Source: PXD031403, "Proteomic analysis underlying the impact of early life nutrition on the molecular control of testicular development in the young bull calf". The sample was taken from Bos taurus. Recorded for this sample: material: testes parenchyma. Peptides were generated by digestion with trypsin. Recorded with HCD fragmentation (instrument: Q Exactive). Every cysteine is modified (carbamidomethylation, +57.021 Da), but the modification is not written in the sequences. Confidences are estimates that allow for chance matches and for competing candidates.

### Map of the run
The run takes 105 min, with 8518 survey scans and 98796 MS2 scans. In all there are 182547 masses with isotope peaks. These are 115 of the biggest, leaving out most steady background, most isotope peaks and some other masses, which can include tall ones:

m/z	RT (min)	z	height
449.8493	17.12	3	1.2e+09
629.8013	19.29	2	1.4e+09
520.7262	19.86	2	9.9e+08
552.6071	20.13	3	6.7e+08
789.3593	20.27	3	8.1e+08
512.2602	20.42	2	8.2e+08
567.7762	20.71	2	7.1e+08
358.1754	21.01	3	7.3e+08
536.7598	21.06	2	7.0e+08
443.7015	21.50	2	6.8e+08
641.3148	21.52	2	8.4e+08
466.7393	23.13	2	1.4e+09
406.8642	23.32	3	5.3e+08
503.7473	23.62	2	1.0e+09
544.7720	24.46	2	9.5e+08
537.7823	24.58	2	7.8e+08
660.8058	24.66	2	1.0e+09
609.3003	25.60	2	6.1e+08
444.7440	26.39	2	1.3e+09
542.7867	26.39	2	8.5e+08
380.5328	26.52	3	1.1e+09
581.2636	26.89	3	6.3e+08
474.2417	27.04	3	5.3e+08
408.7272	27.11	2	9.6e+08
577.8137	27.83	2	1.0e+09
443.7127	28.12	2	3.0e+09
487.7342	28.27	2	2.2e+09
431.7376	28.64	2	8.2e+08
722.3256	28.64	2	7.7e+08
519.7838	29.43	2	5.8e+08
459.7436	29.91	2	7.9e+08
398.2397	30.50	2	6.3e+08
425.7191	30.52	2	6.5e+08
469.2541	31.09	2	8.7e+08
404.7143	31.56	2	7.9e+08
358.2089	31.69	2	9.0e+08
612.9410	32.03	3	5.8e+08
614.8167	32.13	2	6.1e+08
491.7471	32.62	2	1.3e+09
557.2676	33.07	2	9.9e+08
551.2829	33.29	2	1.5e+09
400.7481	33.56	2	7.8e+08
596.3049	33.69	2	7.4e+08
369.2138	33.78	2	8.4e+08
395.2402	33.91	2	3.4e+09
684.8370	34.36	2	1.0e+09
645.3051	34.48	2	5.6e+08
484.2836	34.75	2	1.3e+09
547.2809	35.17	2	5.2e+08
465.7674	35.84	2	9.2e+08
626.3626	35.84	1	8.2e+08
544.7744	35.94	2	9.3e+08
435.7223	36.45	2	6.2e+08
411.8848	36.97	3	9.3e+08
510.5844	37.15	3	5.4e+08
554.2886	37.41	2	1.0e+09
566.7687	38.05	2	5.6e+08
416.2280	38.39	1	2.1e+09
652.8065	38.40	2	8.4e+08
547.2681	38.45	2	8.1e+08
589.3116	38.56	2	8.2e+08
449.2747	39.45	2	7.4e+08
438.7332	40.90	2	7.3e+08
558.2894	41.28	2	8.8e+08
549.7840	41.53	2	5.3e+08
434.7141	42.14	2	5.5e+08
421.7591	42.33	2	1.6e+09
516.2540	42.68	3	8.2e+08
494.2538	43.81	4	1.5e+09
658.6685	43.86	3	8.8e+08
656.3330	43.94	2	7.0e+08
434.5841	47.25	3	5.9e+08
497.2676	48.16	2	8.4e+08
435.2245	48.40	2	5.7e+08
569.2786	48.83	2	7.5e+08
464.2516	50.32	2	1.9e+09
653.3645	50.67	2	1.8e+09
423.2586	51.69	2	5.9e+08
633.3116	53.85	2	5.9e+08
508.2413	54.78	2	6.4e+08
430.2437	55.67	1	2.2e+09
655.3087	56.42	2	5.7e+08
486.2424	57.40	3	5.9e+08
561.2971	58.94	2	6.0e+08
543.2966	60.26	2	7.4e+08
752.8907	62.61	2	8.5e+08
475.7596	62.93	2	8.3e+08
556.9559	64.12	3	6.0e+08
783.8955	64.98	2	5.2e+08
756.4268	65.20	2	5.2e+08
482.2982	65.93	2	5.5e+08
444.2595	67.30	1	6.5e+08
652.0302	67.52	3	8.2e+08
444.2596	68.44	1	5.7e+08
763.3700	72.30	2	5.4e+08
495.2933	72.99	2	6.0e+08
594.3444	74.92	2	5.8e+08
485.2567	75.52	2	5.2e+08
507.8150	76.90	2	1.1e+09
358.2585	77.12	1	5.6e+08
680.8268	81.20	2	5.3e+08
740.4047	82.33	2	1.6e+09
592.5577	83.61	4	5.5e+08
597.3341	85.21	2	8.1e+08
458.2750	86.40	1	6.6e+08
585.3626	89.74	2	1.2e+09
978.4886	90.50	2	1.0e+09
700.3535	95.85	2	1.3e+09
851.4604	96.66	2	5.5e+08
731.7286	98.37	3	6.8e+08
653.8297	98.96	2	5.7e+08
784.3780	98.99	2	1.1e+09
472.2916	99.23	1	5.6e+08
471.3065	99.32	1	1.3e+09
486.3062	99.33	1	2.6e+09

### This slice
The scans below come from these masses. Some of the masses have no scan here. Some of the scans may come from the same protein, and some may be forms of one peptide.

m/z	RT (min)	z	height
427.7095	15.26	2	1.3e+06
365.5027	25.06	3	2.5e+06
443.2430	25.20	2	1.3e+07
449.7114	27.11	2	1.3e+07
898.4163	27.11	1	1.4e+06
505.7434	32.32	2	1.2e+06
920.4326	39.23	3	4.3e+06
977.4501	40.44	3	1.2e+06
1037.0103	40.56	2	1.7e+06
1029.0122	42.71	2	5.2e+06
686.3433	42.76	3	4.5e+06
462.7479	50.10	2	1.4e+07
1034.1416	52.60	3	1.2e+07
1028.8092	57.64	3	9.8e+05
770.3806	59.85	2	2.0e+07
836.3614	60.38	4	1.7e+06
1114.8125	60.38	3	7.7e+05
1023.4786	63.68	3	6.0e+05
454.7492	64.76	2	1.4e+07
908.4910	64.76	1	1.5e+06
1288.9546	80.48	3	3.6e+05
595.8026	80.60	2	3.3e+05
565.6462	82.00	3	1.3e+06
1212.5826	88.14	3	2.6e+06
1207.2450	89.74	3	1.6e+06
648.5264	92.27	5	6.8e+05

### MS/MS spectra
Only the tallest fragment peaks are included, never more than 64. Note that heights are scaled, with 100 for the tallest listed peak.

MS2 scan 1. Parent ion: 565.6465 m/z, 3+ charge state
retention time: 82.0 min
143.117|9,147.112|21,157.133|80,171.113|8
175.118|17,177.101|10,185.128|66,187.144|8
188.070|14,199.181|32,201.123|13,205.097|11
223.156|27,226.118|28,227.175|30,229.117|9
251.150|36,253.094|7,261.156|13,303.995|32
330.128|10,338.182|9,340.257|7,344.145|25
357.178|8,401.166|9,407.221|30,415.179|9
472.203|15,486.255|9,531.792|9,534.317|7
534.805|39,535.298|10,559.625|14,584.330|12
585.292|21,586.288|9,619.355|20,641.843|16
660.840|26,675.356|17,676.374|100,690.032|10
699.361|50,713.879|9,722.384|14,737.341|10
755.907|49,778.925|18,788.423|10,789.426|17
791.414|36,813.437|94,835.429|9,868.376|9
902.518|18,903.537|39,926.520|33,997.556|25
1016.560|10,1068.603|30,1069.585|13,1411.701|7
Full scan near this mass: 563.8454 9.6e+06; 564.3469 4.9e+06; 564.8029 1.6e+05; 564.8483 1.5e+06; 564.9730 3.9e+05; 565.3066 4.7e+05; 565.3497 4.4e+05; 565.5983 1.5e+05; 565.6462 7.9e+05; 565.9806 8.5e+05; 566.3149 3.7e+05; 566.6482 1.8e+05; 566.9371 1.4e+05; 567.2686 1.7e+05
Assignment: LALDDVAALHGPIAYR (almost certain, 99%)
Annotated peaks: 143.117 [int VA-CO] | 157.133 [a2] | 171.113 [int VA] | 175.118 [y1] | 185.128 [b2] | 201.123 [int LD-CO] | 223.156 [int LH-CO] | 229.117 [int LD] | 251.150 [int LH] | 330.128 [int DDV] | 338.182 [y2] | 344.145 [int LDD] | 357.178 [int DVAA] | 401.166 [int DDVA] | 407.221 [y7²⁺] | 415.179 [int ALDD] | 534.805 [y10²⁺] | 584.330 [y11²⁺] | 619.355 [y5] | 641.843 [y12²⁺] | 676.374 [y6] | 699.361 [y13²⁺] | 755.907 [y14²⁺] | 791.414 [y15²⁺] | 813.437 [y7] | 926.520 [y8] | 997.556 [y9] | 1068.603 [y10]

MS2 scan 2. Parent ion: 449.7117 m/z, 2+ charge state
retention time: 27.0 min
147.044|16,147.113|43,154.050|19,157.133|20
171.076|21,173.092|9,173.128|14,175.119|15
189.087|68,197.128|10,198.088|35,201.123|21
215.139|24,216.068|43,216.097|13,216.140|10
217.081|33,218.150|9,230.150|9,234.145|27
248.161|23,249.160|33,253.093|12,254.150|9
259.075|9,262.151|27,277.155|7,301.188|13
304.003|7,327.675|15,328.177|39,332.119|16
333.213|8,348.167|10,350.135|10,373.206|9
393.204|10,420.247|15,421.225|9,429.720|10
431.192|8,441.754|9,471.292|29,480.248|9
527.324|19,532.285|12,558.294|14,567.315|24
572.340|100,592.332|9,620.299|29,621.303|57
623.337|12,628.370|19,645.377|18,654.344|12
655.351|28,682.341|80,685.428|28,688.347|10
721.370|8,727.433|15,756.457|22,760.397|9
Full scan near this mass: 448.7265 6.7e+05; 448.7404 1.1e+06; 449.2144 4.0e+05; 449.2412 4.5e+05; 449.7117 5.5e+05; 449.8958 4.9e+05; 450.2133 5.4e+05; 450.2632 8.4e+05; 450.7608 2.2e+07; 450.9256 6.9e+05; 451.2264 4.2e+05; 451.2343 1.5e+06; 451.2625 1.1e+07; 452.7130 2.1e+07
Assignment: SEDFSVSK (almost certain, 99%)
Annotated peaks: 147.113 [y1] | 189.087 [a2] | 217.081 [b2] | 234.145 [y2] | 333.213 [y3] | 350.135 [int DFS] | 420.247 [y4] | 567.315 [y5] | 682.341 [y6]

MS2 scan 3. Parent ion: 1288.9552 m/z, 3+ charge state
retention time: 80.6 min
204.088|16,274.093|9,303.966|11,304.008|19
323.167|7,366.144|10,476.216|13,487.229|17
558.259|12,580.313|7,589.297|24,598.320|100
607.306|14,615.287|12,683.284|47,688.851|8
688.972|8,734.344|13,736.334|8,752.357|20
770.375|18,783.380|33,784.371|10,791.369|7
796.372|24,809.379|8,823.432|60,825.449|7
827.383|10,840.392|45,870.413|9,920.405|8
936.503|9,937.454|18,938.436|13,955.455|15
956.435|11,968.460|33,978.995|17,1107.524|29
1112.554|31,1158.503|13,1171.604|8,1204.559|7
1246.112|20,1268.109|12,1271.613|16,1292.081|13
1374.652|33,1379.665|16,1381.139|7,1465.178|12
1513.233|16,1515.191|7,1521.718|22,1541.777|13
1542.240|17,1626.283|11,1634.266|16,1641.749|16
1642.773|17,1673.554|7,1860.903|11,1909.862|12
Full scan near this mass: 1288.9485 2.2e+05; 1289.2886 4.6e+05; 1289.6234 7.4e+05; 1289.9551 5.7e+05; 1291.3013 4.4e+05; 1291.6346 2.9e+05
Assignment: GRTGDAGPAGPP(ox)GPP(ox)GP(ox)PGPP(ox)GPPSGGYDLSFLPQPPQEK (less likely, 20%); else GRTGDAGPAGPP(ox)GPP(ox)GPP(ox)GP(ox)PGPPSGGYDLSFLPQPPQEK (less likely, 20%)
The site of the modification is ambiguous.
Annotated peaks (top candidate): 487.229 [b5] | 558.259 [b6] | 580.313 [y5-H2O] | 598.320 [y5] | 615.287 [b7] | 783.380 [b9] | 784.371 [b18-NH3²⁺] | 823.432 [y7] | 840.392 [b10] | 920.405 [b11-NH3] | 936.503 [y8] | 937.454 [b11] | 978.995 [y18²⁺] | 1107.524 [b13] | 1112.554 [y21²⁺] | 1204.559 [b14] | 1246.112 [y24²⁺] | 1374.652 [b16] | 1379.665 [y27²⁺] | 1465.178 [b32²⁺] | 1513.233 [y30²⁺] | 1521.718 [b33²⁺] | 1634.266 [b35²⁺] | 1641.749 [b19]

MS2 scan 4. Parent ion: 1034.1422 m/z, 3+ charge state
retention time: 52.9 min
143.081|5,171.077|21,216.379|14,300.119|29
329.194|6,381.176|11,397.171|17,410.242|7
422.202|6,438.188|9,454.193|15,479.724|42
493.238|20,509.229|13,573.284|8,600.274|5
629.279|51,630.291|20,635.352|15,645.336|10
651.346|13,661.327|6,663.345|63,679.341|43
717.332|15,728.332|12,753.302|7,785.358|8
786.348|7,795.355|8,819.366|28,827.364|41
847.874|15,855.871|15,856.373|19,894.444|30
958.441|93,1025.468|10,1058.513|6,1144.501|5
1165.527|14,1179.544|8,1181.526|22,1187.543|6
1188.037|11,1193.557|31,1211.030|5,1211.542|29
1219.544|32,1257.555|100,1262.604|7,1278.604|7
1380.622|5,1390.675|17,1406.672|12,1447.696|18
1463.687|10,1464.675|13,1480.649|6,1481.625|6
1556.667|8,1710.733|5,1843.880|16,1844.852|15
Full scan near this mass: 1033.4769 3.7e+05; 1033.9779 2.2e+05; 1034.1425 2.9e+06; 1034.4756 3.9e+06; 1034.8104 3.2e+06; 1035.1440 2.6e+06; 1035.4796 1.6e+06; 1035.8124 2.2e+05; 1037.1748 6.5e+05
Assignment: GLP(ox)GPPGAP(ox)GPQGFQGPP(ox)GEP(ox)GEP(ox)GASGPM(ox)GPR (less likely, 15%); else GLP(ox)GPP(ox)GAPGPQGFQGPP(ox)GEP(ox)GEP(ox)GASGPM(ox)GPR (less likely, 15%); else GLPGPP(ox)GAP(ox)GPQGFQGPP(ox)GEP(ox)GEP(ox)GASGPM(ox)GPR (less likely, 5%)
The site of the modification is ambiguous.
Annotated peaks (top candidate): 143.081 [int P(ox)G-CO] | 171.077 [int P(ox)G] | 300.119 [int P(ox)GE] | 329.194 [y3] | 397.171 [int PP(ox)GE] | 422.202 [int P(ox)GPPG] | 479.724 [y10²⁺] | 493.238 [int P(ox)GPPGA] | 573.284 [y5] | 600.274 [int P(ox)GPQGF] | 629.279 [y13²⁺] | 635.352 [a8] | 645.336 [b8-H2O] | 663.345 [b8] | 717.332 [y7] | 827.364 [y17²⁺] | 855.871 [y18²⁺] | 856.373 [y18²⁺+i] | 894.444 [y10-CH4SO] | 958.441 [y10] | 1144.501 [y12] | 1187.543 [y25-CH4SO²⁺] | 1188.037 [y25-CH4SO²⁺+i] | 1193.557 [y13-CH4SO] | 1211.030 [y25-NH3²⁺] | 1219.544 [y25²⁺] | 1257.555 [y13] | 1262.604 [b14] | 1380.622 [y29²⁺] | 1390.675 [b15] | 1447.696 [b16] | 1556.667 [y16] | 1710.733 [y18] | 1843.880 [b20]

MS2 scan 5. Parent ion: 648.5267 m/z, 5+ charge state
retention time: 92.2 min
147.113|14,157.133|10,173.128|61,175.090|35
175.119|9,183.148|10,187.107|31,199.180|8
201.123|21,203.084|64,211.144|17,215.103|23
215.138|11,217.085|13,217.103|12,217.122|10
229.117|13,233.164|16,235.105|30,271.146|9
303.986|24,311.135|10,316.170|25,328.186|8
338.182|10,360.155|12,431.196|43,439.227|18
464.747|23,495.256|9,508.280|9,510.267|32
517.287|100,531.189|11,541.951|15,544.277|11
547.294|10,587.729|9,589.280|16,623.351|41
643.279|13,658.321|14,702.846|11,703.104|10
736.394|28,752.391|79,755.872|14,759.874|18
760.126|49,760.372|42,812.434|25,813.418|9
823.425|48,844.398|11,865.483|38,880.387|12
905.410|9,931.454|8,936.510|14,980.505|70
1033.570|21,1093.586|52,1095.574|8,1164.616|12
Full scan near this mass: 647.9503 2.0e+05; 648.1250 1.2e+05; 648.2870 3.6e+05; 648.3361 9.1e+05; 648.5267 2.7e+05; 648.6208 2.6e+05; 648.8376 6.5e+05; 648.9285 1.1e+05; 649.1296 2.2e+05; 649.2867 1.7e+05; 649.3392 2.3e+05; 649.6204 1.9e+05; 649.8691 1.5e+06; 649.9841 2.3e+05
Assignment: no peptide assigned
Several fragments fit a peptide of similar m/z: MALDIEIATYR (2+), giving 175.119 [y1] | 203.084 [b2] | 316.170 [b3] | 338.182 [y2] | 431.196 [b4] | 439.227 [y3] | 510.267 [y4] | 544.277 [b5] | 623.351 [y5] | 752.391 [y6] | 865.483 [y7] | 980.505 [y8] | 1093.586 [y9]

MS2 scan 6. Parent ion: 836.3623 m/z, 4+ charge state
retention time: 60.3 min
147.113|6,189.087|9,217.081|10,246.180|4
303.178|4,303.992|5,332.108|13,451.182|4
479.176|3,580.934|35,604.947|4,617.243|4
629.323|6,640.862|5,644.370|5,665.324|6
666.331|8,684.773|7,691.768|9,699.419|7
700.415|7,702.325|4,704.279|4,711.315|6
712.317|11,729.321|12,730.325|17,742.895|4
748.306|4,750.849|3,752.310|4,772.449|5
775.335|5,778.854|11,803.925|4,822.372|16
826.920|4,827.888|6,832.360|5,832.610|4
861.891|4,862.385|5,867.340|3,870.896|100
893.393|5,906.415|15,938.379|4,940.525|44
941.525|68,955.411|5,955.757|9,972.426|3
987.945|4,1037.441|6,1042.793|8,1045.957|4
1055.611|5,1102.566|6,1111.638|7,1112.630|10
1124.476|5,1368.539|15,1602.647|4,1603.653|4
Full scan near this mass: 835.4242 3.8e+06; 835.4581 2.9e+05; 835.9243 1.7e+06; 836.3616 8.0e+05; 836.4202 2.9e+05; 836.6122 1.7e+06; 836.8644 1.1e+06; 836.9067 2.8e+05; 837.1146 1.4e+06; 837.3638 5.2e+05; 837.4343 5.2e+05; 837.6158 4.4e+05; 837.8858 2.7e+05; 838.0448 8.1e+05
Assignment: SEDFSVSKEDEDYAPSGGECHEDAVNELVK (highly likely, 90%)
Annotated peaks: 147.113 [y1] | 189.087 [a2] | 217.081 [b2] | 246.180 [y2] | 332.108 [b3] | 451.182 [a4] | 479.176 [b4] | 580.934 [y16³⁺] | 684.773 [b12²⁺] | 752.310 [b7] | 772.449 [y7] | 778.854 [y14²⁺] | 822.372 [y15²⁺] | 861.891 [y16-H2O²⁺] | 862.385 [b8-H2O] | 870.896 [y16²⁺] | 893.393 [y24³⁺] | 906.415 [y17²⁺] | 955.411 [y26³⁺] | 987.945 [y18²⁺] | 1042.793 [y28³⁺] | 1124.476 [b10] | 1368.539 [b12] | 1602.647 [b14] | 1603.653 [b14+i]

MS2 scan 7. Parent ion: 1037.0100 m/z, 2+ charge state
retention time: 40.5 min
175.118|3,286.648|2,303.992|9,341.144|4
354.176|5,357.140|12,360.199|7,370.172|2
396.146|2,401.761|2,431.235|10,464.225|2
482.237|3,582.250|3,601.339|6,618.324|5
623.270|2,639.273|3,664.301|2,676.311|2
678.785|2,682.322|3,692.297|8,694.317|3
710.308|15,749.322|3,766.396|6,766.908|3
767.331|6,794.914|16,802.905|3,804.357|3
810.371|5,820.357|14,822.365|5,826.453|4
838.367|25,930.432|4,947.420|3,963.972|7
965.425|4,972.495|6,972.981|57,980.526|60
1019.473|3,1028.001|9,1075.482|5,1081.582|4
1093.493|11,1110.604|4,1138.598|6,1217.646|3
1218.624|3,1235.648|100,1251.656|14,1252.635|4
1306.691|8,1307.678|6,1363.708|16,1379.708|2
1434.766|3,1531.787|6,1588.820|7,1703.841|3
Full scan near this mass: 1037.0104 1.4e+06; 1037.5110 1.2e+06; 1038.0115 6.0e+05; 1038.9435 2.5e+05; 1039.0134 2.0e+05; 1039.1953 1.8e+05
Assignment: GAP(ox)GADGPAGAPGTPGPQGIAGQR (more likely than not, 70%)
Annotated peaks: 175.118 [y1] | 341.144 [int ADGP] | 357.140 [int P(ox)GAD] | 360.199 [y3] | 370.172 [b5] | 431.235 [y4] | 601.339 [y6] | 618.324 [y13²⁺] | 639.273 [b8] | 692.297 [b9-H2O] | 710.308 [b9] | 749.322 [b10-H2O] | 766.396 [y17²⁺] | 767.331 [b10] | 794.914 [y18²⁺] | 810.371 [a11] | 820.357 [b11-H2O] | 826.453 [y8] | 838.367 [b11] | 963.972 [y22-H2O²⁺] | 972.981 [y22²⁺] | 980.526 [y10] | 1028.001 [precursor-H2O²⁺] | 1075.482 [b14-H2O] | 1081.582 [y11] | 1093.493 [b14] | 1138.598 [y12] | 1217.646 [y13-H2O] | 1218.624 [y13-NH3] | 1235.648 [y13] | 1306.691 [y14] | 1363.708 [y15] | 1531.787 [y17] | 1588.820 [y18] | 1703.841 [y19]

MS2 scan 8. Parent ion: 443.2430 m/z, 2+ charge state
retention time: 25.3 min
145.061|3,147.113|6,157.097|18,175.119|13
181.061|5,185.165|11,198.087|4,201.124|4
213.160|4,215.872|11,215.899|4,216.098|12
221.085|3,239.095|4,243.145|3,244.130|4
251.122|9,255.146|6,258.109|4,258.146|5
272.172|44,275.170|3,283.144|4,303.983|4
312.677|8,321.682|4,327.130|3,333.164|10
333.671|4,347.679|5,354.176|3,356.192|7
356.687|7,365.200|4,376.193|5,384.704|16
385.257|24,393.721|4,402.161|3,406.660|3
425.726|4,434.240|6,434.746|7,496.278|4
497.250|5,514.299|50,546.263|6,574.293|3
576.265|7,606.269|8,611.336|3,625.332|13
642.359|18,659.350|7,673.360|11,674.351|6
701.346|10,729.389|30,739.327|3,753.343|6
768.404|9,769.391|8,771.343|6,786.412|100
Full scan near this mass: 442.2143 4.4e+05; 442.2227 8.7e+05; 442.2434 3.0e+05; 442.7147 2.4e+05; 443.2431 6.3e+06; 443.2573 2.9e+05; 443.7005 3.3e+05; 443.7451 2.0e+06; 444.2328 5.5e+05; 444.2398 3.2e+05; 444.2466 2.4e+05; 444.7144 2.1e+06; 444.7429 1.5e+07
Assignment: VGSQEIPR (almost certain, 99%)
Annotated peaks: 145.061 [int GS] | 157.097 [b2] | 175.119 [y1] | 198.087 [int SQ-H2O] | 216.098 [int SQ] | 244.130 [b3] | 255.146 [y2-NH3] | 258.109 [int QE] | 272.172 [y2] | 312.677 [y5-H2O²⁺] | 321.682 [y5²⁺] | 354.176 [b4-H2O] | 356.192 [y6-H2O²⁺] | 356.687 [y6-NH3²⁺] | 365.200 [y6²⁺] | 384.704 [y7-H2O²⁺] | 385.257 [y3] | 402.161 [int GSQE] | 434.240 [precursor-H2O²⁺] | 514.299 [y4] | 625.332 [y5-NH3] | 642.359 [y5] | 729.389 [y6] | 768.404 [y7-H2O] | 769.391 [y7-NH3] | 786.412 [y7]

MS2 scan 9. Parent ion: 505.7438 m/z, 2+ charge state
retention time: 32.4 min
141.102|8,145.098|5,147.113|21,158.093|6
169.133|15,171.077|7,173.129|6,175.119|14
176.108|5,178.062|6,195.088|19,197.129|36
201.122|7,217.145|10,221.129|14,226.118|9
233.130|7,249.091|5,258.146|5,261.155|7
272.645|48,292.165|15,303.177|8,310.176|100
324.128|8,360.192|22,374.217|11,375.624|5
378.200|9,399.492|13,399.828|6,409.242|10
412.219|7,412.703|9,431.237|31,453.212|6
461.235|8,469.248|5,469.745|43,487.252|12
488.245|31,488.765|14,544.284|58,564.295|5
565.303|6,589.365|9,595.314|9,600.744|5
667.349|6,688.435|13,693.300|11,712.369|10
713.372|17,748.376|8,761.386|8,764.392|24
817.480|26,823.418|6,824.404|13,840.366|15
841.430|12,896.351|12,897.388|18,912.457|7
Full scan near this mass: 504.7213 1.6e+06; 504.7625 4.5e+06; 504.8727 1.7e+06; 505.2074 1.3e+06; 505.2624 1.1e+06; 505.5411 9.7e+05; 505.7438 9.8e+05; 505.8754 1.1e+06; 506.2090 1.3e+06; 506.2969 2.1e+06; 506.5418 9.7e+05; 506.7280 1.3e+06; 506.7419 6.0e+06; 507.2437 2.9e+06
Assignment: LGFSETDNK (highly likely, 90%)
Annotated peaks: 147.113 [y1] | 261.155 [y2] | 693.300 [y6] | 840.366 [y7] | 897.388 [y8]

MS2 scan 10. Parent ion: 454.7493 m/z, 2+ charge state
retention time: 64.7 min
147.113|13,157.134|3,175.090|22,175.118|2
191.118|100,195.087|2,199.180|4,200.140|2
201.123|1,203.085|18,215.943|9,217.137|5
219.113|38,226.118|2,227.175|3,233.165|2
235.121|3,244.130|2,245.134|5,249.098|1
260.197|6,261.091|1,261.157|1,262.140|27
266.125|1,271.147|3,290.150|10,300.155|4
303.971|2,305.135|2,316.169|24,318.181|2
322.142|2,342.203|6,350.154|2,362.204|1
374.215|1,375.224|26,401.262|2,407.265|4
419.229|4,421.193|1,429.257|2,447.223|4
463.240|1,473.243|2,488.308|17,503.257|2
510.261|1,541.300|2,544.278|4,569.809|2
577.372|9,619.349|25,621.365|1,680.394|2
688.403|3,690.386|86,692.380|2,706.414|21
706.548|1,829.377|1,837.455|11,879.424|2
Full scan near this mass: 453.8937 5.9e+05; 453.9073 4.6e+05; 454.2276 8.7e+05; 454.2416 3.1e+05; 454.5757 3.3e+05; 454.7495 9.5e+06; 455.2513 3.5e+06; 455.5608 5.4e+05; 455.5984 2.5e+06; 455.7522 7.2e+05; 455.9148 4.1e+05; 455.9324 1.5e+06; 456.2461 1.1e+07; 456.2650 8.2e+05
Assignment: AFAMIIDK (almost certain, 99%)
Annotated peaks: 147.113 [y1] | 175.090 [int AM-CO] | 191.118 [a2] | 199.180 [int II-CO] | 203.085 [int AM] | 217.137 [int MI-CO] | 219.113 [b2] | 227.175 [int II] | 244.130 [y2-H2O] | 245.134 [int MI] | 262.140 [y2] | 290.150 [b3] | 316.169 [int AMI] | 342.203 [int IID] | 350.154 [int FAM] | 375.224 [y3] | 419.229 [y7²⁺] | 421.193 [b4] | 463.240 [int FAMI] | 473.243 [int MIID] | 488.308 [y4] | 619.349 [y5] | 690.386 [y6] | 837.455 [y7]

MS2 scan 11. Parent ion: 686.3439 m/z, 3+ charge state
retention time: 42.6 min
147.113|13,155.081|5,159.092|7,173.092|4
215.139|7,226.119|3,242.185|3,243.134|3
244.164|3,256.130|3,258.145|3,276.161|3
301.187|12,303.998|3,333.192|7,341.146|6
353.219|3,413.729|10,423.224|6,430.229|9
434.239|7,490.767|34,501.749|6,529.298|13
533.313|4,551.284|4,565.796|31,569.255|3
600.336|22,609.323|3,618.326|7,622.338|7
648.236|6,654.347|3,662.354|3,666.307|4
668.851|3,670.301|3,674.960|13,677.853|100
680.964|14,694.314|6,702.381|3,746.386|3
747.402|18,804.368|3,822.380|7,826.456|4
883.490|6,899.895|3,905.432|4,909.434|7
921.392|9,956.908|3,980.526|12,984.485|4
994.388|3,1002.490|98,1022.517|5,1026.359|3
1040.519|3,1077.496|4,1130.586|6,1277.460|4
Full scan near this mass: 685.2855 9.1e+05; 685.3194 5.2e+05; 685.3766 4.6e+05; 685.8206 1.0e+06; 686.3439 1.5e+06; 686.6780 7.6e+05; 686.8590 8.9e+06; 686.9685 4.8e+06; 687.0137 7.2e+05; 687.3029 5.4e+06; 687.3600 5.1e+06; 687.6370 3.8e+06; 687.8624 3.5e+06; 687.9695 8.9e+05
Assignment: GAPGADGPAGAPGTPGPQGIAGQR (highly likely, 90%)
Annotated peaks: 226.119 [b3] | 413.729 [y8²⁺] | 490.767 [y10²⁺] | 609.323 [y13-H2O²⁺] | 618.326 [y13²⁺] | 694.314 [b9] | 804.368 [b11-H2O] | 822.380 [b11] | 826.456 [y8] | 980.526 [y10] | 1077.496 [b14]

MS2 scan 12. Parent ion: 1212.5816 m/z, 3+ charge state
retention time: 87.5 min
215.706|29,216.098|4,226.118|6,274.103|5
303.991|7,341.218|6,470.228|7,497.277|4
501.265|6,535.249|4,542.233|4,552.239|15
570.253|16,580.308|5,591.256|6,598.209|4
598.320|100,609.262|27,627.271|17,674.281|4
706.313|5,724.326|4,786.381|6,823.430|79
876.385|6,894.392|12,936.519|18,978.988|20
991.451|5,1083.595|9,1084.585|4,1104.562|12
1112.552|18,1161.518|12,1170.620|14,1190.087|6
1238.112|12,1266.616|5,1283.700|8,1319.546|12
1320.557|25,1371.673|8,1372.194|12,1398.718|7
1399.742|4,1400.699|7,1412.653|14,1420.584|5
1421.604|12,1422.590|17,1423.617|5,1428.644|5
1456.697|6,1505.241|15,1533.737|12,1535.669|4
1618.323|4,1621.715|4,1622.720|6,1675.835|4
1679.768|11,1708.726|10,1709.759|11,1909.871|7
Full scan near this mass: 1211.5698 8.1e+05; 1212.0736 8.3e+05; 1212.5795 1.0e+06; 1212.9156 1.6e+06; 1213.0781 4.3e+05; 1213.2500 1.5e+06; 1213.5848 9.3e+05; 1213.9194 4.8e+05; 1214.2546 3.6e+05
Assignment: TGDAGPAGPP(ox)GPP(ox)GPPGPP(ox)GPPSGGYDLSFLPQPPQEK (about even, 45%); else TGDAGPAGPP(ox)GPP(ox)GPP(ox)GPPGPPSGGYDLSFLPQPPQEK (less likely, 25%)
The site of the modification is ambiguous.
Annotated peaks (top candidate): 226.118 [int PQ] | 274.103 [b3] | 501.265 [y4] | 535.249 [int PP(ox)GPP(ox)G] | 552.239 [b7-H2O] | 570.253 [b7] | 580.308 [y5-H2O] | 598.320 [y5] | 609.262 [b8-H2O] | 627.271 [b8] | 706.313 [b9-H2O] | 724.326 [b9] | 823.430 [y7] | 876.385 [b11-H2O] | 894.392 [b11] | 936.519 [y8] | 978.988 [y18²⁺] | 991.451 [b12] | 1083.595 [y9] | 1112.552 [y21²⁺] | 1161.518 [b14] | 1170.620 [y10] | 1238.112 [y24²⁺] | 1266.616 [y25²⁺] | 1283.700 [y11] | 1371.673 [y27²⁺] | 1398.718 [y12] | 1412.653 [b17] | 1456.697 [y29²⁺] | 1505.241 [y30²⁺] | 1533.737 [y31²⁺] | 1622.720 [b19] | 1675.835 [y15] | 1679.768 [b20]

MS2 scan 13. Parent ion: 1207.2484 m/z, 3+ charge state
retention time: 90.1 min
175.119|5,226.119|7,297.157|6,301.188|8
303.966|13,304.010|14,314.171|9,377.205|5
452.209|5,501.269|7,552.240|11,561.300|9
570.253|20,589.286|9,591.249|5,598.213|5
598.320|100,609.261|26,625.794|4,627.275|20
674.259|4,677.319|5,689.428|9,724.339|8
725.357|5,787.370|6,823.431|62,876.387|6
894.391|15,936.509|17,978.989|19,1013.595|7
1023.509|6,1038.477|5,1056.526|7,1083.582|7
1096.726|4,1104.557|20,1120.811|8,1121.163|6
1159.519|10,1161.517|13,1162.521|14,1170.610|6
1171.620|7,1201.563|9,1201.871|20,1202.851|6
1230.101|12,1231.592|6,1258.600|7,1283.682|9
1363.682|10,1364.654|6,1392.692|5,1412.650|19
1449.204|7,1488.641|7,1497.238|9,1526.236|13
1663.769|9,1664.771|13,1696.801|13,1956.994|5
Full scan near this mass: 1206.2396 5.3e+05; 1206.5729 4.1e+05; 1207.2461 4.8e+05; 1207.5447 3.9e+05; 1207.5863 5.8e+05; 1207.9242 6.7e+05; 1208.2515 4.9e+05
Assignment: TGDAGPAGPP(ox)GPP(ox)GPPGPPGPPSGGYDLSFLPQPPQEK (less likely, 35%)
Annotated peaks: 226.119 [int PQ] | 297.157 [int AGPA] | 501.269 [y4] | 552.240 [b7-H2O] | 570.253 [b7] | 598.320 [y5] | 609.261 [b8-H2O] | 627.275 [b8] | 724.339 [b9] | 823.431 [y7] | 876.387 [b11-H2O] | 894.391 [b11] | 936.509 [y8] | 978.989 [y18²⁺] | 1083.582 [y9] | 1104.557 [y21²⁺] | 1161.517 [b14] | 1162.521 [b14+i] | 1170.610 [y10] | 1171.620 [y10+i] | 1201.563 [precursor-NH3³⁺] | 1230.101 [y24²⁺] | 1283.682 [y11] | 1363.682 [y27²⁺] | 1412.650 [b17] | 1497.238 [y30²⁺] | 1663.769 [b20] | 1664.771 [b20+i] | 1956.994 [y18]

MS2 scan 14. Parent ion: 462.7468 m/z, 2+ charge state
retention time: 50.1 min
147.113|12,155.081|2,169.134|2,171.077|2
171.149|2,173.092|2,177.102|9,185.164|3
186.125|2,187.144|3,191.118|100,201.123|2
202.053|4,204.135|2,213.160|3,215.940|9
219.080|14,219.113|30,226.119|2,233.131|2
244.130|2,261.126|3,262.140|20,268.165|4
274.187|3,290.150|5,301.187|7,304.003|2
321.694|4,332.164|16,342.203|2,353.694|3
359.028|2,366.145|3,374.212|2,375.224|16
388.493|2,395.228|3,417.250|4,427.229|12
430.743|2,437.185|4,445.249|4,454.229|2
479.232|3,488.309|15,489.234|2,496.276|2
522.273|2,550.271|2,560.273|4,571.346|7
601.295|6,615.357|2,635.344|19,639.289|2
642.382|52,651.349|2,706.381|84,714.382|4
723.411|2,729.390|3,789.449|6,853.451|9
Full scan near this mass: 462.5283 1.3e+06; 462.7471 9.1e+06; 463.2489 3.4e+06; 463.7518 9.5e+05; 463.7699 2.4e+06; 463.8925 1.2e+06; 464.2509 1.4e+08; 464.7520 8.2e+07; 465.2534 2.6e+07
Relative to scan 10, this peptide measures about 16.00 Da heavier. The peaks in common include that scan's b2, b3, y1, y2, y3 and y4. Moved by the same mass, divided by the ion's charge: scan 10's b4 to 437.185, y5 to 635.344, y6 to 706.381, y7 to 853.451, y7²⁺ to 427.229.
Assignment: AFAM(ox)IIDK (almost certain, 99%)
Annotated peaks: 147.113 [y1] | 191.118 [a2] | 219.080 [int AM(ox)] | 219.113 [b2] | 233.131 [int M(ox)I-CO] | 244.130 [y2-H2O] | 261.126 [int M(ox)I] | 262.140 [y2] | 290.150 [b3] | 321.694 [y6-CH4SO²⁺] | 332.164 [int AM(ox)I] | 342.203 [int IID] | 353.694 [y6²⁺] | 374.212 [int M(ox)II] | 375.224 [y3] | 395.228 [y7-CH4SO²⁺] | 427.229 [y7²⁺] | 437.185 [b4] | 445.249 [int AM(ox)II] | 454.229 [precursor-NH3²⁺] | 479.232 [int FAM(ox)I] | 488.309 [y4] | 522.273 [a5] | 550.271 [b5] | 571.346 [y5-CH4SO] | 635.344 [y5] | 642.382 [y6-CH4SO] | 706.381 [y6] | 714.382 [b7-CH4SO] | 789.449 [y7-CH4SO] | 853.451 [y7]

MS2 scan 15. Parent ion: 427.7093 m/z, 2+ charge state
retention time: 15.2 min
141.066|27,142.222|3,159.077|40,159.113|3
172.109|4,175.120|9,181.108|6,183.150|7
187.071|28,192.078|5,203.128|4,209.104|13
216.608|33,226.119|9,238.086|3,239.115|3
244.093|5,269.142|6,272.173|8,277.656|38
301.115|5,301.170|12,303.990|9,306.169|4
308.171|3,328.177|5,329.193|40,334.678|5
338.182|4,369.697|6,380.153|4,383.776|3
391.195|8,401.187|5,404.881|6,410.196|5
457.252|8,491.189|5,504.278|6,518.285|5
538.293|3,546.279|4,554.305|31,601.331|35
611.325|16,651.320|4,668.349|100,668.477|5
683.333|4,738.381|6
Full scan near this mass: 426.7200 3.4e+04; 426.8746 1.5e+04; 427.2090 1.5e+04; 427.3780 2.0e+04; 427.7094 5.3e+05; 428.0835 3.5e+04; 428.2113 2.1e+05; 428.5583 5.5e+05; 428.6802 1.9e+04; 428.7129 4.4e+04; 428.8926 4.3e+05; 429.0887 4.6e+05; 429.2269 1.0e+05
Assignment: GEGGPQGPR (almost certain, 99%)
Annotated peaks: 159.077 [a2] | 175.120 [y1] | 187.071 [b2] | 226.119 [int PQ] | 244.093 [b3] | 269.142 [y5-NH3²⁺] | 272.173 [y2] | 277.656 [y5²⁺] | 301.115 [b4] | 306.169 [y6²⁺] | 329.193 [y3] | 334.678 [y7²⁺] | 380.153 [b5-H2O] | 457.252 [y4] | 554.305 [y5] | 611.325 [y6] | 651.320 [y7-NH3] | 668.349 [y7]
Probable co-eluting peptide: AHVTHHPISER (3+), giving 209.104 [b2] | 308.171 [b3] | 391.195 [y3] | 504.278 [y4] | 546.279 [b5] | 601.331 [y5] | 683.333 [b6]

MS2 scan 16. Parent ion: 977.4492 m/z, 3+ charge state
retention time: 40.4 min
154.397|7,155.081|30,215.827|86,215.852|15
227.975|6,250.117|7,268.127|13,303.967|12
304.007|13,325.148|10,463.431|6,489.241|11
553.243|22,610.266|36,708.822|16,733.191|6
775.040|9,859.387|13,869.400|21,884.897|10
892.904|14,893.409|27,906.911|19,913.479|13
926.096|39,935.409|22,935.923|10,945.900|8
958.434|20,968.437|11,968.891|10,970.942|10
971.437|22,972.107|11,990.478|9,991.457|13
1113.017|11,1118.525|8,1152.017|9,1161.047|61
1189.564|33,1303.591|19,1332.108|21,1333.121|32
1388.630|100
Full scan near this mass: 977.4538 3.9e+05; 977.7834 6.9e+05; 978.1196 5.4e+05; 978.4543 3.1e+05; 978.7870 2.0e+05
Assignment: GPP(ox)GPMGPP(ox)GLAGP(ox)PGESGREGAP(ox)GAEGSP(ox)GR (less likely, 20%); else GPP(ox)GPMGP(ox)PGLAGPP(ox)GESGREGAP(ox)GAEGSP(ox)GR (less likely, 20%)
The site of the modification is ambiguous.
Annotated peaks (top candidate): 155.081 [b2] | 250.117 [b3-H2O] | 268.127 [b3] | 325.148 [b4] | 489.241 [y5] | 553.243 [b6] | 610.266 [b7] | 708.822 [y15²⁺] | 859.387 [y9] | 906.911 [y19²⁺] | 935.409 [y20²⁺] | 958.434 [y31³⁺] | 970.942 [y21²⁺] | 971.437 [precursor-H2O³⁺] | 990.478 [b11] | 1113.017 [b25-NH3²⁺] | 1118.525 [b13] | 1152.017 [y25-H2O²⁺] | 1161.047 [y25²⁺] | 1189.564 [y26²⁺] | 1303.591 [y28²⁺] | 1332.108 [y29²⁺] | 1388.630 [y30²⁺]

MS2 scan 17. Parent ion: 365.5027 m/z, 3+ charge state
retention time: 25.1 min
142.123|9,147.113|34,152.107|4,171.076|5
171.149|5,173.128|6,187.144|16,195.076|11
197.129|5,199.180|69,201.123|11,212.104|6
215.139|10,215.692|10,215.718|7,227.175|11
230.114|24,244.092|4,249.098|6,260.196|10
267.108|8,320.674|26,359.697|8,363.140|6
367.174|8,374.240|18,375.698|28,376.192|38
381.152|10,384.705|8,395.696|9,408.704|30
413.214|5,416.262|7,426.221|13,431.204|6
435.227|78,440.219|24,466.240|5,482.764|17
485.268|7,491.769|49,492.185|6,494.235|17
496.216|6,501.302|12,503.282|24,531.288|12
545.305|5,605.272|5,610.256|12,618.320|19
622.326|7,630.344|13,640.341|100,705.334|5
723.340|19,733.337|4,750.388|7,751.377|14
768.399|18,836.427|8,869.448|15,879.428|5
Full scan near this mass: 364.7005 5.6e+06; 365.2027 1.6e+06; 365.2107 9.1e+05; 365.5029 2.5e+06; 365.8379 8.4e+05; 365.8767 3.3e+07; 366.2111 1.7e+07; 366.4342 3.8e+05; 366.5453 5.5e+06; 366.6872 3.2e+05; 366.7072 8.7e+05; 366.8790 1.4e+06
Assignment: ESCSSHFLK (highly likely, 90%)
Annotated peaks: 147.113 [y1] | 260.196 [y2] | 359.697 [y6²⁺] | 431.204 [y7-NH3²⁺]
Probable co-eluting peptide: LLTQHENIK (3+), giving 227.175 [b2] | 374.240 [y3] | 503.282 [y4] | 640.341 [y5] | 768.399 [y6] | 836.427 [b7] | 869.448 [y7]

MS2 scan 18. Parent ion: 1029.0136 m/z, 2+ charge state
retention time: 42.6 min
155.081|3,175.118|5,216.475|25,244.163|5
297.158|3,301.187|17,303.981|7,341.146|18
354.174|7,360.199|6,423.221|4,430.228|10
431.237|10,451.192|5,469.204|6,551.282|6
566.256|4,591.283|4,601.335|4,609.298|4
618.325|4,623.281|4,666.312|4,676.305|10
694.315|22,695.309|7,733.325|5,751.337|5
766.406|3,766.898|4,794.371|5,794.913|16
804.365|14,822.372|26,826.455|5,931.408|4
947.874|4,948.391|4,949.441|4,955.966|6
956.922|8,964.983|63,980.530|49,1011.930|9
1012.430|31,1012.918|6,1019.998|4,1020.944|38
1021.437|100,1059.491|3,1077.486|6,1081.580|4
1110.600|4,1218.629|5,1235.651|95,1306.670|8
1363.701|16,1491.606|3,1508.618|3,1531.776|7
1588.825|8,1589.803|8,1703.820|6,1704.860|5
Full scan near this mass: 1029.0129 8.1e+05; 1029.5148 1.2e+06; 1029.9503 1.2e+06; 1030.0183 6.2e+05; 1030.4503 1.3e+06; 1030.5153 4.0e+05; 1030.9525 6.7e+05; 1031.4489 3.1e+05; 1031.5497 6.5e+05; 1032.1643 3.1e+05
Same neutral mass as scan 11, in a different charge state and at about the same time. Recurring here: scan 11's b9, b11, b14, y8, y10 and y13²⁺.
Assignment: GAPGADGPAGAPGTPGPQGIAGQR (almost certain, 99%)
Annotated peaks: 155.081 [int PG] | 175.118 [y1] | 297.158 [int APGA] | 341.146 [int PGAD] | 354.174 [b5] | 360.199 [y3] | 431.237 [y4] | 451.192 [b6-H2O] | 469.204 [b6] | 601.335 [y6] | 618.325 [y13²⁺] | 623.281 [b8] | 676.305 [b9-H2O] | 694.315 [b9] | 733.325 [b10-H2O] | 751.337 [b10] | 766.406 [y17²⁺] | 794.913 [y18²⁺] | 804.365 [b11-H2O] | 822.372 [b11] | 826.455 [y8] | 955.966 [y22-H2O²⁺] | 964.983 [y22²⁺] | 980.530 [y10] | 1019.998 [precursor-H2O²⁺] | 1059.491 [b14-H2O] | 1077.486 [b14] | 1081.580 [y11] | 1218.629 [y13-NH3] | 1235.651 [y13] | 1306.670 [y14] | 1363.701 [y15] | 1531.776 [y17] | 1588.825 [y18] | 1703.820 [y19]

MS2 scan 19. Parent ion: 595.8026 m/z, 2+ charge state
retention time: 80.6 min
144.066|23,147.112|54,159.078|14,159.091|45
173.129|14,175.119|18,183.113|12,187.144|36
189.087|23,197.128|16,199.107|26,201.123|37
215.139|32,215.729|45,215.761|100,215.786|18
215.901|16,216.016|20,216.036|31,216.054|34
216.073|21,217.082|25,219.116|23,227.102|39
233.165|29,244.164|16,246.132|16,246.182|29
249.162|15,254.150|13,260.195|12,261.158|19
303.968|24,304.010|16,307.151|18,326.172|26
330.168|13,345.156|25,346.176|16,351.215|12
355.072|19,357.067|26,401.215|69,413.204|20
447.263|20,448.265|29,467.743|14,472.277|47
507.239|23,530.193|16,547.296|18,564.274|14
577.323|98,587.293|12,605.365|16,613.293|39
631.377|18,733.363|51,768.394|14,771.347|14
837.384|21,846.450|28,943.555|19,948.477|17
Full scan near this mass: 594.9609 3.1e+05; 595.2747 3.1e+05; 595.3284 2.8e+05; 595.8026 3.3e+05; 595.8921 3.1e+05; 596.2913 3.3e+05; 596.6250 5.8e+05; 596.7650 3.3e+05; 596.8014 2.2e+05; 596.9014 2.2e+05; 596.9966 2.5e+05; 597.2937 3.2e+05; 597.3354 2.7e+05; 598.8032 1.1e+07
Assignment: TGWIGELGAMR (more likely than not, 70%)
Annotated peaks: 159.078 [b2] | 159.091 [imm. W] | 175.119 [y1] | 330.168 [y6-NH3²⁺] | 345.156 [b3] | 547.296 [y5] | 587.293 [precursor-NH3²⁺] | 733.363 [y7] | 846.450 [y8]

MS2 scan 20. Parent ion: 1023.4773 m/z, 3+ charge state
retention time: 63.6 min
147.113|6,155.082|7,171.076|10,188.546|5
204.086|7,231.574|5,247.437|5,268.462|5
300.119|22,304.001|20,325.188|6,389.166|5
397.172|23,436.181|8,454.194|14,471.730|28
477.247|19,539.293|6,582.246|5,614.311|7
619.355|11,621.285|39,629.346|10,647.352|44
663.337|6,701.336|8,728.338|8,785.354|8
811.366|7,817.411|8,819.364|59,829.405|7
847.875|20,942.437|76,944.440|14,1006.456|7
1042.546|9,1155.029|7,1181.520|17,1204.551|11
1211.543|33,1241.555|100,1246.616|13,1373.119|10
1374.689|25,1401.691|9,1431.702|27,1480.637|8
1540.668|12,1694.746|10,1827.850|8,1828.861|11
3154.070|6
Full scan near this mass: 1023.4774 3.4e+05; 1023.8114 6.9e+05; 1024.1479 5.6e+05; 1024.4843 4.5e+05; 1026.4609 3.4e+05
Assignment: GLPGPPGAP(ox)GPQGFQGPP(ox)GEP(ox)GEP(ox)GASGPMGPR (about even, 40%)
Annotated peaks: 155.082 [int PG] | 171.076 [int P(ox)G] | 300.119 [int P(ox)GE] | 325.188 [b4] | 397.172 [int PP(ox)GE] | 471.730 [y10²⁺] | 477.247 [int PGPPGA] | 614.311 [y6] | 619.355 [a8] | 621.285 [y13²⁺] | 629.346 [b8-H2O] | 647.352 [b8] | 701.336 [y7] | 817.411 [b10] | 819.364 [y17²⁺] | 829.405 [y9] | 847.875 [y18²⁺] | 942.437 [y10] | 1042.546 [b12] | 1155.029 [y24²⁺] | 1211.543 [y25²⁺] | 1241.555 [y13] | 1246.616 [b14] | 1374.689 [b15] | 1431.702 [b16] | 1540.668 [y16] | 1694.746 [y18] | 1827.850 [b20] | 1828.861 [b20+i]

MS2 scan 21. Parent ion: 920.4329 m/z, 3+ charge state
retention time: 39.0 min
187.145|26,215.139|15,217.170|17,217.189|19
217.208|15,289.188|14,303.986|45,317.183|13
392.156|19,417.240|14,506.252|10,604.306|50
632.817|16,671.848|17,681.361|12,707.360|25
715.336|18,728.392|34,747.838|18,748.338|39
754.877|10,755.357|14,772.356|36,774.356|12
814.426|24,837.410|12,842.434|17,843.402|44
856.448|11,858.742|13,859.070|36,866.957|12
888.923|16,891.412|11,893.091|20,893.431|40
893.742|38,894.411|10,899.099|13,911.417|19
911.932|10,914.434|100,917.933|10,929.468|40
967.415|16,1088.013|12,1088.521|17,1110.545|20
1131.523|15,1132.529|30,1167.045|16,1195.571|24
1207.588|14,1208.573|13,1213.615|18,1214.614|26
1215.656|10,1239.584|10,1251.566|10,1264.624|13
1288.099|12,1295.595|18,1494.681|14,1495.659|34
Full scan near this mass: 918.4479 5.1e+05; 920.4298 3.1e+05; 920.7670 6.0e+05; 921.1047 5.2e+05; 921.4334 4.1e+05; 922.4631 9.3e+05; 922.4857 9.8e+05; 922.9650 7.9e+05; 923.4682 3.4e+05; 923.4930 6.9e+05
Assignment: QGPSGASGERGPP(ox)GPM(ox)GPPGLAGPP(ox)GESGR (less likely, 20%); else QGPSGASGERGPP(ox)GP(ox)MGPPGLAGPP(ox)GESGR (less likely, 15%)
The site of the modification is ambiguous.
Annotated peaks (top candidate): 604.306 [y13²⁺] | 632.817 [y14²⁺] | 715.336 [y7] | 748.338 [b16²⁺] | 772.356 [y8] | 774.356 [y17-H2O²⁺] | 843.402 [y9] | 899.099 [precursor-CH4SO³⁺] | 914.434 [precursor-H2O³⁺] | 967.415 [b11-NH3] | 1088.013 [y23²⁺] | 1088.521 [y23²⁺+i] | 1110.545 [y12] | 1131.523 [y24²⁺] | 1167.045 [y25²⁺] | 1195.571 [y26²⁺] | 1207.588 [y13] | 1251.566 [b14] | 1264.624 [y14] | 1495.659 [b16]

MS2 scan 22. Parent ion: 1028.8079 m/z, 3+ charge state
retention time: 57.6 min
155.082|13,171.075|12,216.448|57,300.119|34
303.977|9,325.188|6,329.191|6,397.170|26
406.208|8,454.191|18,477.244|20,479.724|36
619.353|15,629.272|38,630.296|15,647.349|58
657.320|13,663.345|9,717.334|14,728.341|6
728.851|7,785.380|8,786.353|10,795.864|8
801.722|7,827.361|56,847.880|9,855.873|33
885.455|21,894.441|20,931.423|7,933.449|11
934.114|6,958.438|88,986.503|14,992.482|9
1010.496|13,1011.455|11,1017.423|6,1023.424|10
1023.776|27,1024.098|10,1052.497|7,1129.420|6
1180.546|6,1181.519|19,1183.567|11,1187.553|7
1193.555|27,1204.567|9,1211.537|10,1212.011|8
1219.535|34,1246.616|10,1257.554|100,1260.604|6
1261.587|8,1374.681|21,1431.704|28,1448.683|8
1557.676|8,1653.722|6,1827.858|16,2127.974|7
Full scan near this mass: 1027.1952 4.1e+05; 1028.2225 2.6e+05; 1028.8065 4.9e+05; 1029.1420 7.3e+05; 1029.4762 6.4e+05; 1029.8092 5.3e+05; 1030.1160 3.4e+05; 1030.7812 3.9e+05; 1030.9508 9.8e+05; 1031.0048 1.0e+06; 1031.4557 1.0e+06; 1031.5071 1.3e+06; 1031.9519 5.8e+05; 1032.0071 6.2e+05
Assignment: GLPGPPGAP(ox)GPQGFQGPP(ox)GEP(ox)GEP(ox)GASGPM(ox)GPR (less likely, 35%)
Annotated peaks: 155.082 [int PG] | 171.075 [int P(ox)G] | 300.119 [int P(ox)GE] | 325.188 [b4] | 329.191 [y3] | 397.170 [int PP(ox)GE] | 406.208 [int PGPPG] | 477.244 [int PGPPGA] | 479.724 [y10²⁺] | 619.353 [a8] | 629.272 [y13²⁺] | 630.296 [y6] | 647.349 [b8] | 717.334 [y7] | 827.361 [y17²⁺] | 855.873 [y18²⁺] | 894.441 [y10-CH4SO] | 958.438 [y10] | 1193.555 [y13-CH4SO] | 1219.535 [y25²⁺] | 1246.616 [b14] | 1257.554 [y13] | 1374.681 [b15] | 1431.704 [b16] | 1653.722 [y17] | 1827.858 [b20]

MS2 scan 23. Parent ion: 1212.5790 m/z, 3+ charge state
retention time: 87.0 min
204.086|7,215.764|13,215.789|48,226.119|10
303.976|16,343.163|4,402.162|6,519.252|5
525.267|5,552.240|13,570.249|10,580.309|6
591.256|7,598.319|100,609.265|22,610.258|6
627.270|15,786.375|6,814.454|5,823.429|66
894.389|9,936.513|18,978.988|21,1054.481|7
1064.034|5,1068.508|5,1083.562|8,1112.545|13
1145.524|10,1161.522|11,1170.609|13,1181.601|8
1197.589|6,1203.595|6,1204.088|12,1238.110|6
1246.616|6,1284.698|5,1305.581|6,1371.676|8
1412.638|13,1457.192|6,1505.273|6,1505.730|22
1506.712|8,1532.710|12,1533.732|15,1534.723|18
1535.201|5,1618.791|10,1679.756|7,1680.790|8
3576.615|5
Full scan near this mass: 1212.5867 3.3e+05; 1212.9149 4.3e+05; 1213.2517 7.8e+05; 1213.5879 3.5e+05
Assignment: TGDAGPAGPP(ox)GP(ox)PGPPGPP(ox)GPPSGGYDLSFLPQPPQEK (less likely, 15%); else TGDAGPAGP(ox)PGPP(ox)GPPGPP(ox)GPPSGGYDLSFLPQPPQEK (less likely, 15%); else TGDAGPAGP(ox)PGPPGPP(ox)GPP(ox)GPPSGGYDLSFLPQPPQEK (less likely, 10%)
The site of the modification is ambiguous.
Annotated peaks (top candidate): 226.119 [int PQ] | 402.162 [b5] | 519.252 [int P(ox)PGPPG] | 552.240 [b7-H2O] | 570.249 [b7] | 580.309 [y5-H2O] | 598.319 [y5] | 609.265 [b8-H2O] | 627.270 [b8] | 823.429 [y7] | 894.389 [b11] | 936.513 [y8] | 978.988 [y18²⁺] | 1064.034 [y20²⁺] | 1083.562 [y9] | 1112.545 [y21²⁺] | 1161.522 [b14] | 1170.609 [y10] | 1238.110 [y24²⁺] | 1371.676 [y27²⁺] | 1412.638 [b17] | 1533.732 [y31²⁺] | 1618.791 [y14] | 1679.756 [b20]

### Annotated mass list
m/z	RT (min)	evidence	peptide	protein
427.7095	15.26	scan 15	GEGGPQGPR	COL1A1
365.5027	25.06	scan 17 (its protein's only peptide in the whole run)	ESCSSHFLK	CHCHD7 (rests on one peptide)
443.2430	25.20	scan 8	VGSQEIPR	BCNT2
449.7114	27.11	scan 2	SEDFSVSK	BCNT2
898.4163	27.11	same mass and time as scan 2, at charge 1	SEDFSVSK	BCNT2
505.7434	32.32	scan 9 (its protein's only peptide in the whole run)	LGFSETDNK	RALGAPA2 (rests on one peptide)
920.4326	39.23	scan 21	QGPSGASGERGPP(ox)GPM(ox)GPPGLAGPP(ox)GESGR (only a guess)	COL1A1, if the peptide is right
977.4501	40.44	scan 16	GPP(ox)GPMGPP(ox)GLAGP(ox)PGESGREGAP(ox)GAEGSP(ox)GR (only a guess)	COL1A1, if the peptide is right
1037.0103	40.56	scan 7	GAP(ox)GADGPAGAPGTPGPQGIAGQR (uncertain)	COL1A1, if the peptide is right
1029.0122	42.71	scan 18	GAPGADGPAGAPGTPGPQGIAGQR	COL1A1
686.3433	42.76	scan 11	GAPGADGPAGAPGTPGPQGIAGQR	COL1A1
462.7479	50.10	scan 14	AFAM(ox)IIDK	PCBP1
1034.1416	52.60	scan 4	GLP(ox)GPPGAP(ox)GPQGFQGPP(ox)GEP(ox)GEP(ox)GASGPM(ox)GPR (only a guess)	COL1A1, if the peptide is right
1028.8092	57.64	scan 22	GLPGPPGAP(ox)GPQGFQGPP(ox)GEP(ox)GEP(ox)GASGPM(ox)GPR (only a guess)	COL1A1, if the peptide is right
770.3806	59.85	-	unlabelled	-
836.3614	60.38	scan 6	SEDFSVSKEDEDYAPSGGECHEDAVNELVK	BCNT2
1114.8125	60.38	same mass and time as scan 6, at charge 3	SEDFSVSKEDEDYAPSGGECHEDAVNELVK	BCNT2
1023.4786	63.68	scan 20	GLPGPPGAP(ox)GPQGFQGPP(ox)GEP(ox)GEP(ox)GASGPMGPR (only a guess)	COL1A1, if the peptide is right
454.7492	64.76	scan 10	AFAMIIDK	PCBP1
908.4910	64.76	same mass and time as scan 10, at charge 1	AFAMIIDK	PCBP1
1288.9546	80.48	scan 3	GRTGDAGPAGPP(ox)GPP(ox)GP(ox)PGPP(ox)GPPSGGYDLSFLPQPPQEK (only a guess)	COL1A1, if the peptide is right
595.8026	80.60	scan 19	TGWIGELGAMR (uncertain)	IL4I1, if the peptide is right
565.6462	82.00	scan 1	LALDDVAALHGPIAYR	IL4I1
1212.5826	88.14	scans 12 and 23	TGDAGPAGPP(ox)GPP(ox)GPPGPP(ox)GPPSGGYDLSFLPQPPQEK (only a guess)	COL1A1, if the peptide is right
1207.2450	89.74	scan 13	TGDAGPAGPP(ox)GPP(ox)GPPGPPGPPSGGYDLSFLPQPPQEK (only a guess)	COL1A1, if the peptide is right
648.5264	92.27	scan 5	unlabelled	-

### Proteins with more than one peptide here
- Scans 2, 6 and 8: 3 peptides of Bucentaur-2 (BCNT2, A0AAF7AHM4). These scans cover residues 6-35 and 389-396 of its 680 residues.
- Scans 11, 15 and 18: 2 peptides of Collagen alpha-1(I) chain (COL1A1, P02453). These scans cover residues 352-360 and 934-957 of its 1463 residues. Scans 3, 4, 7, 12, 13, 16, 20, 21, 22 and 23 may belong here too.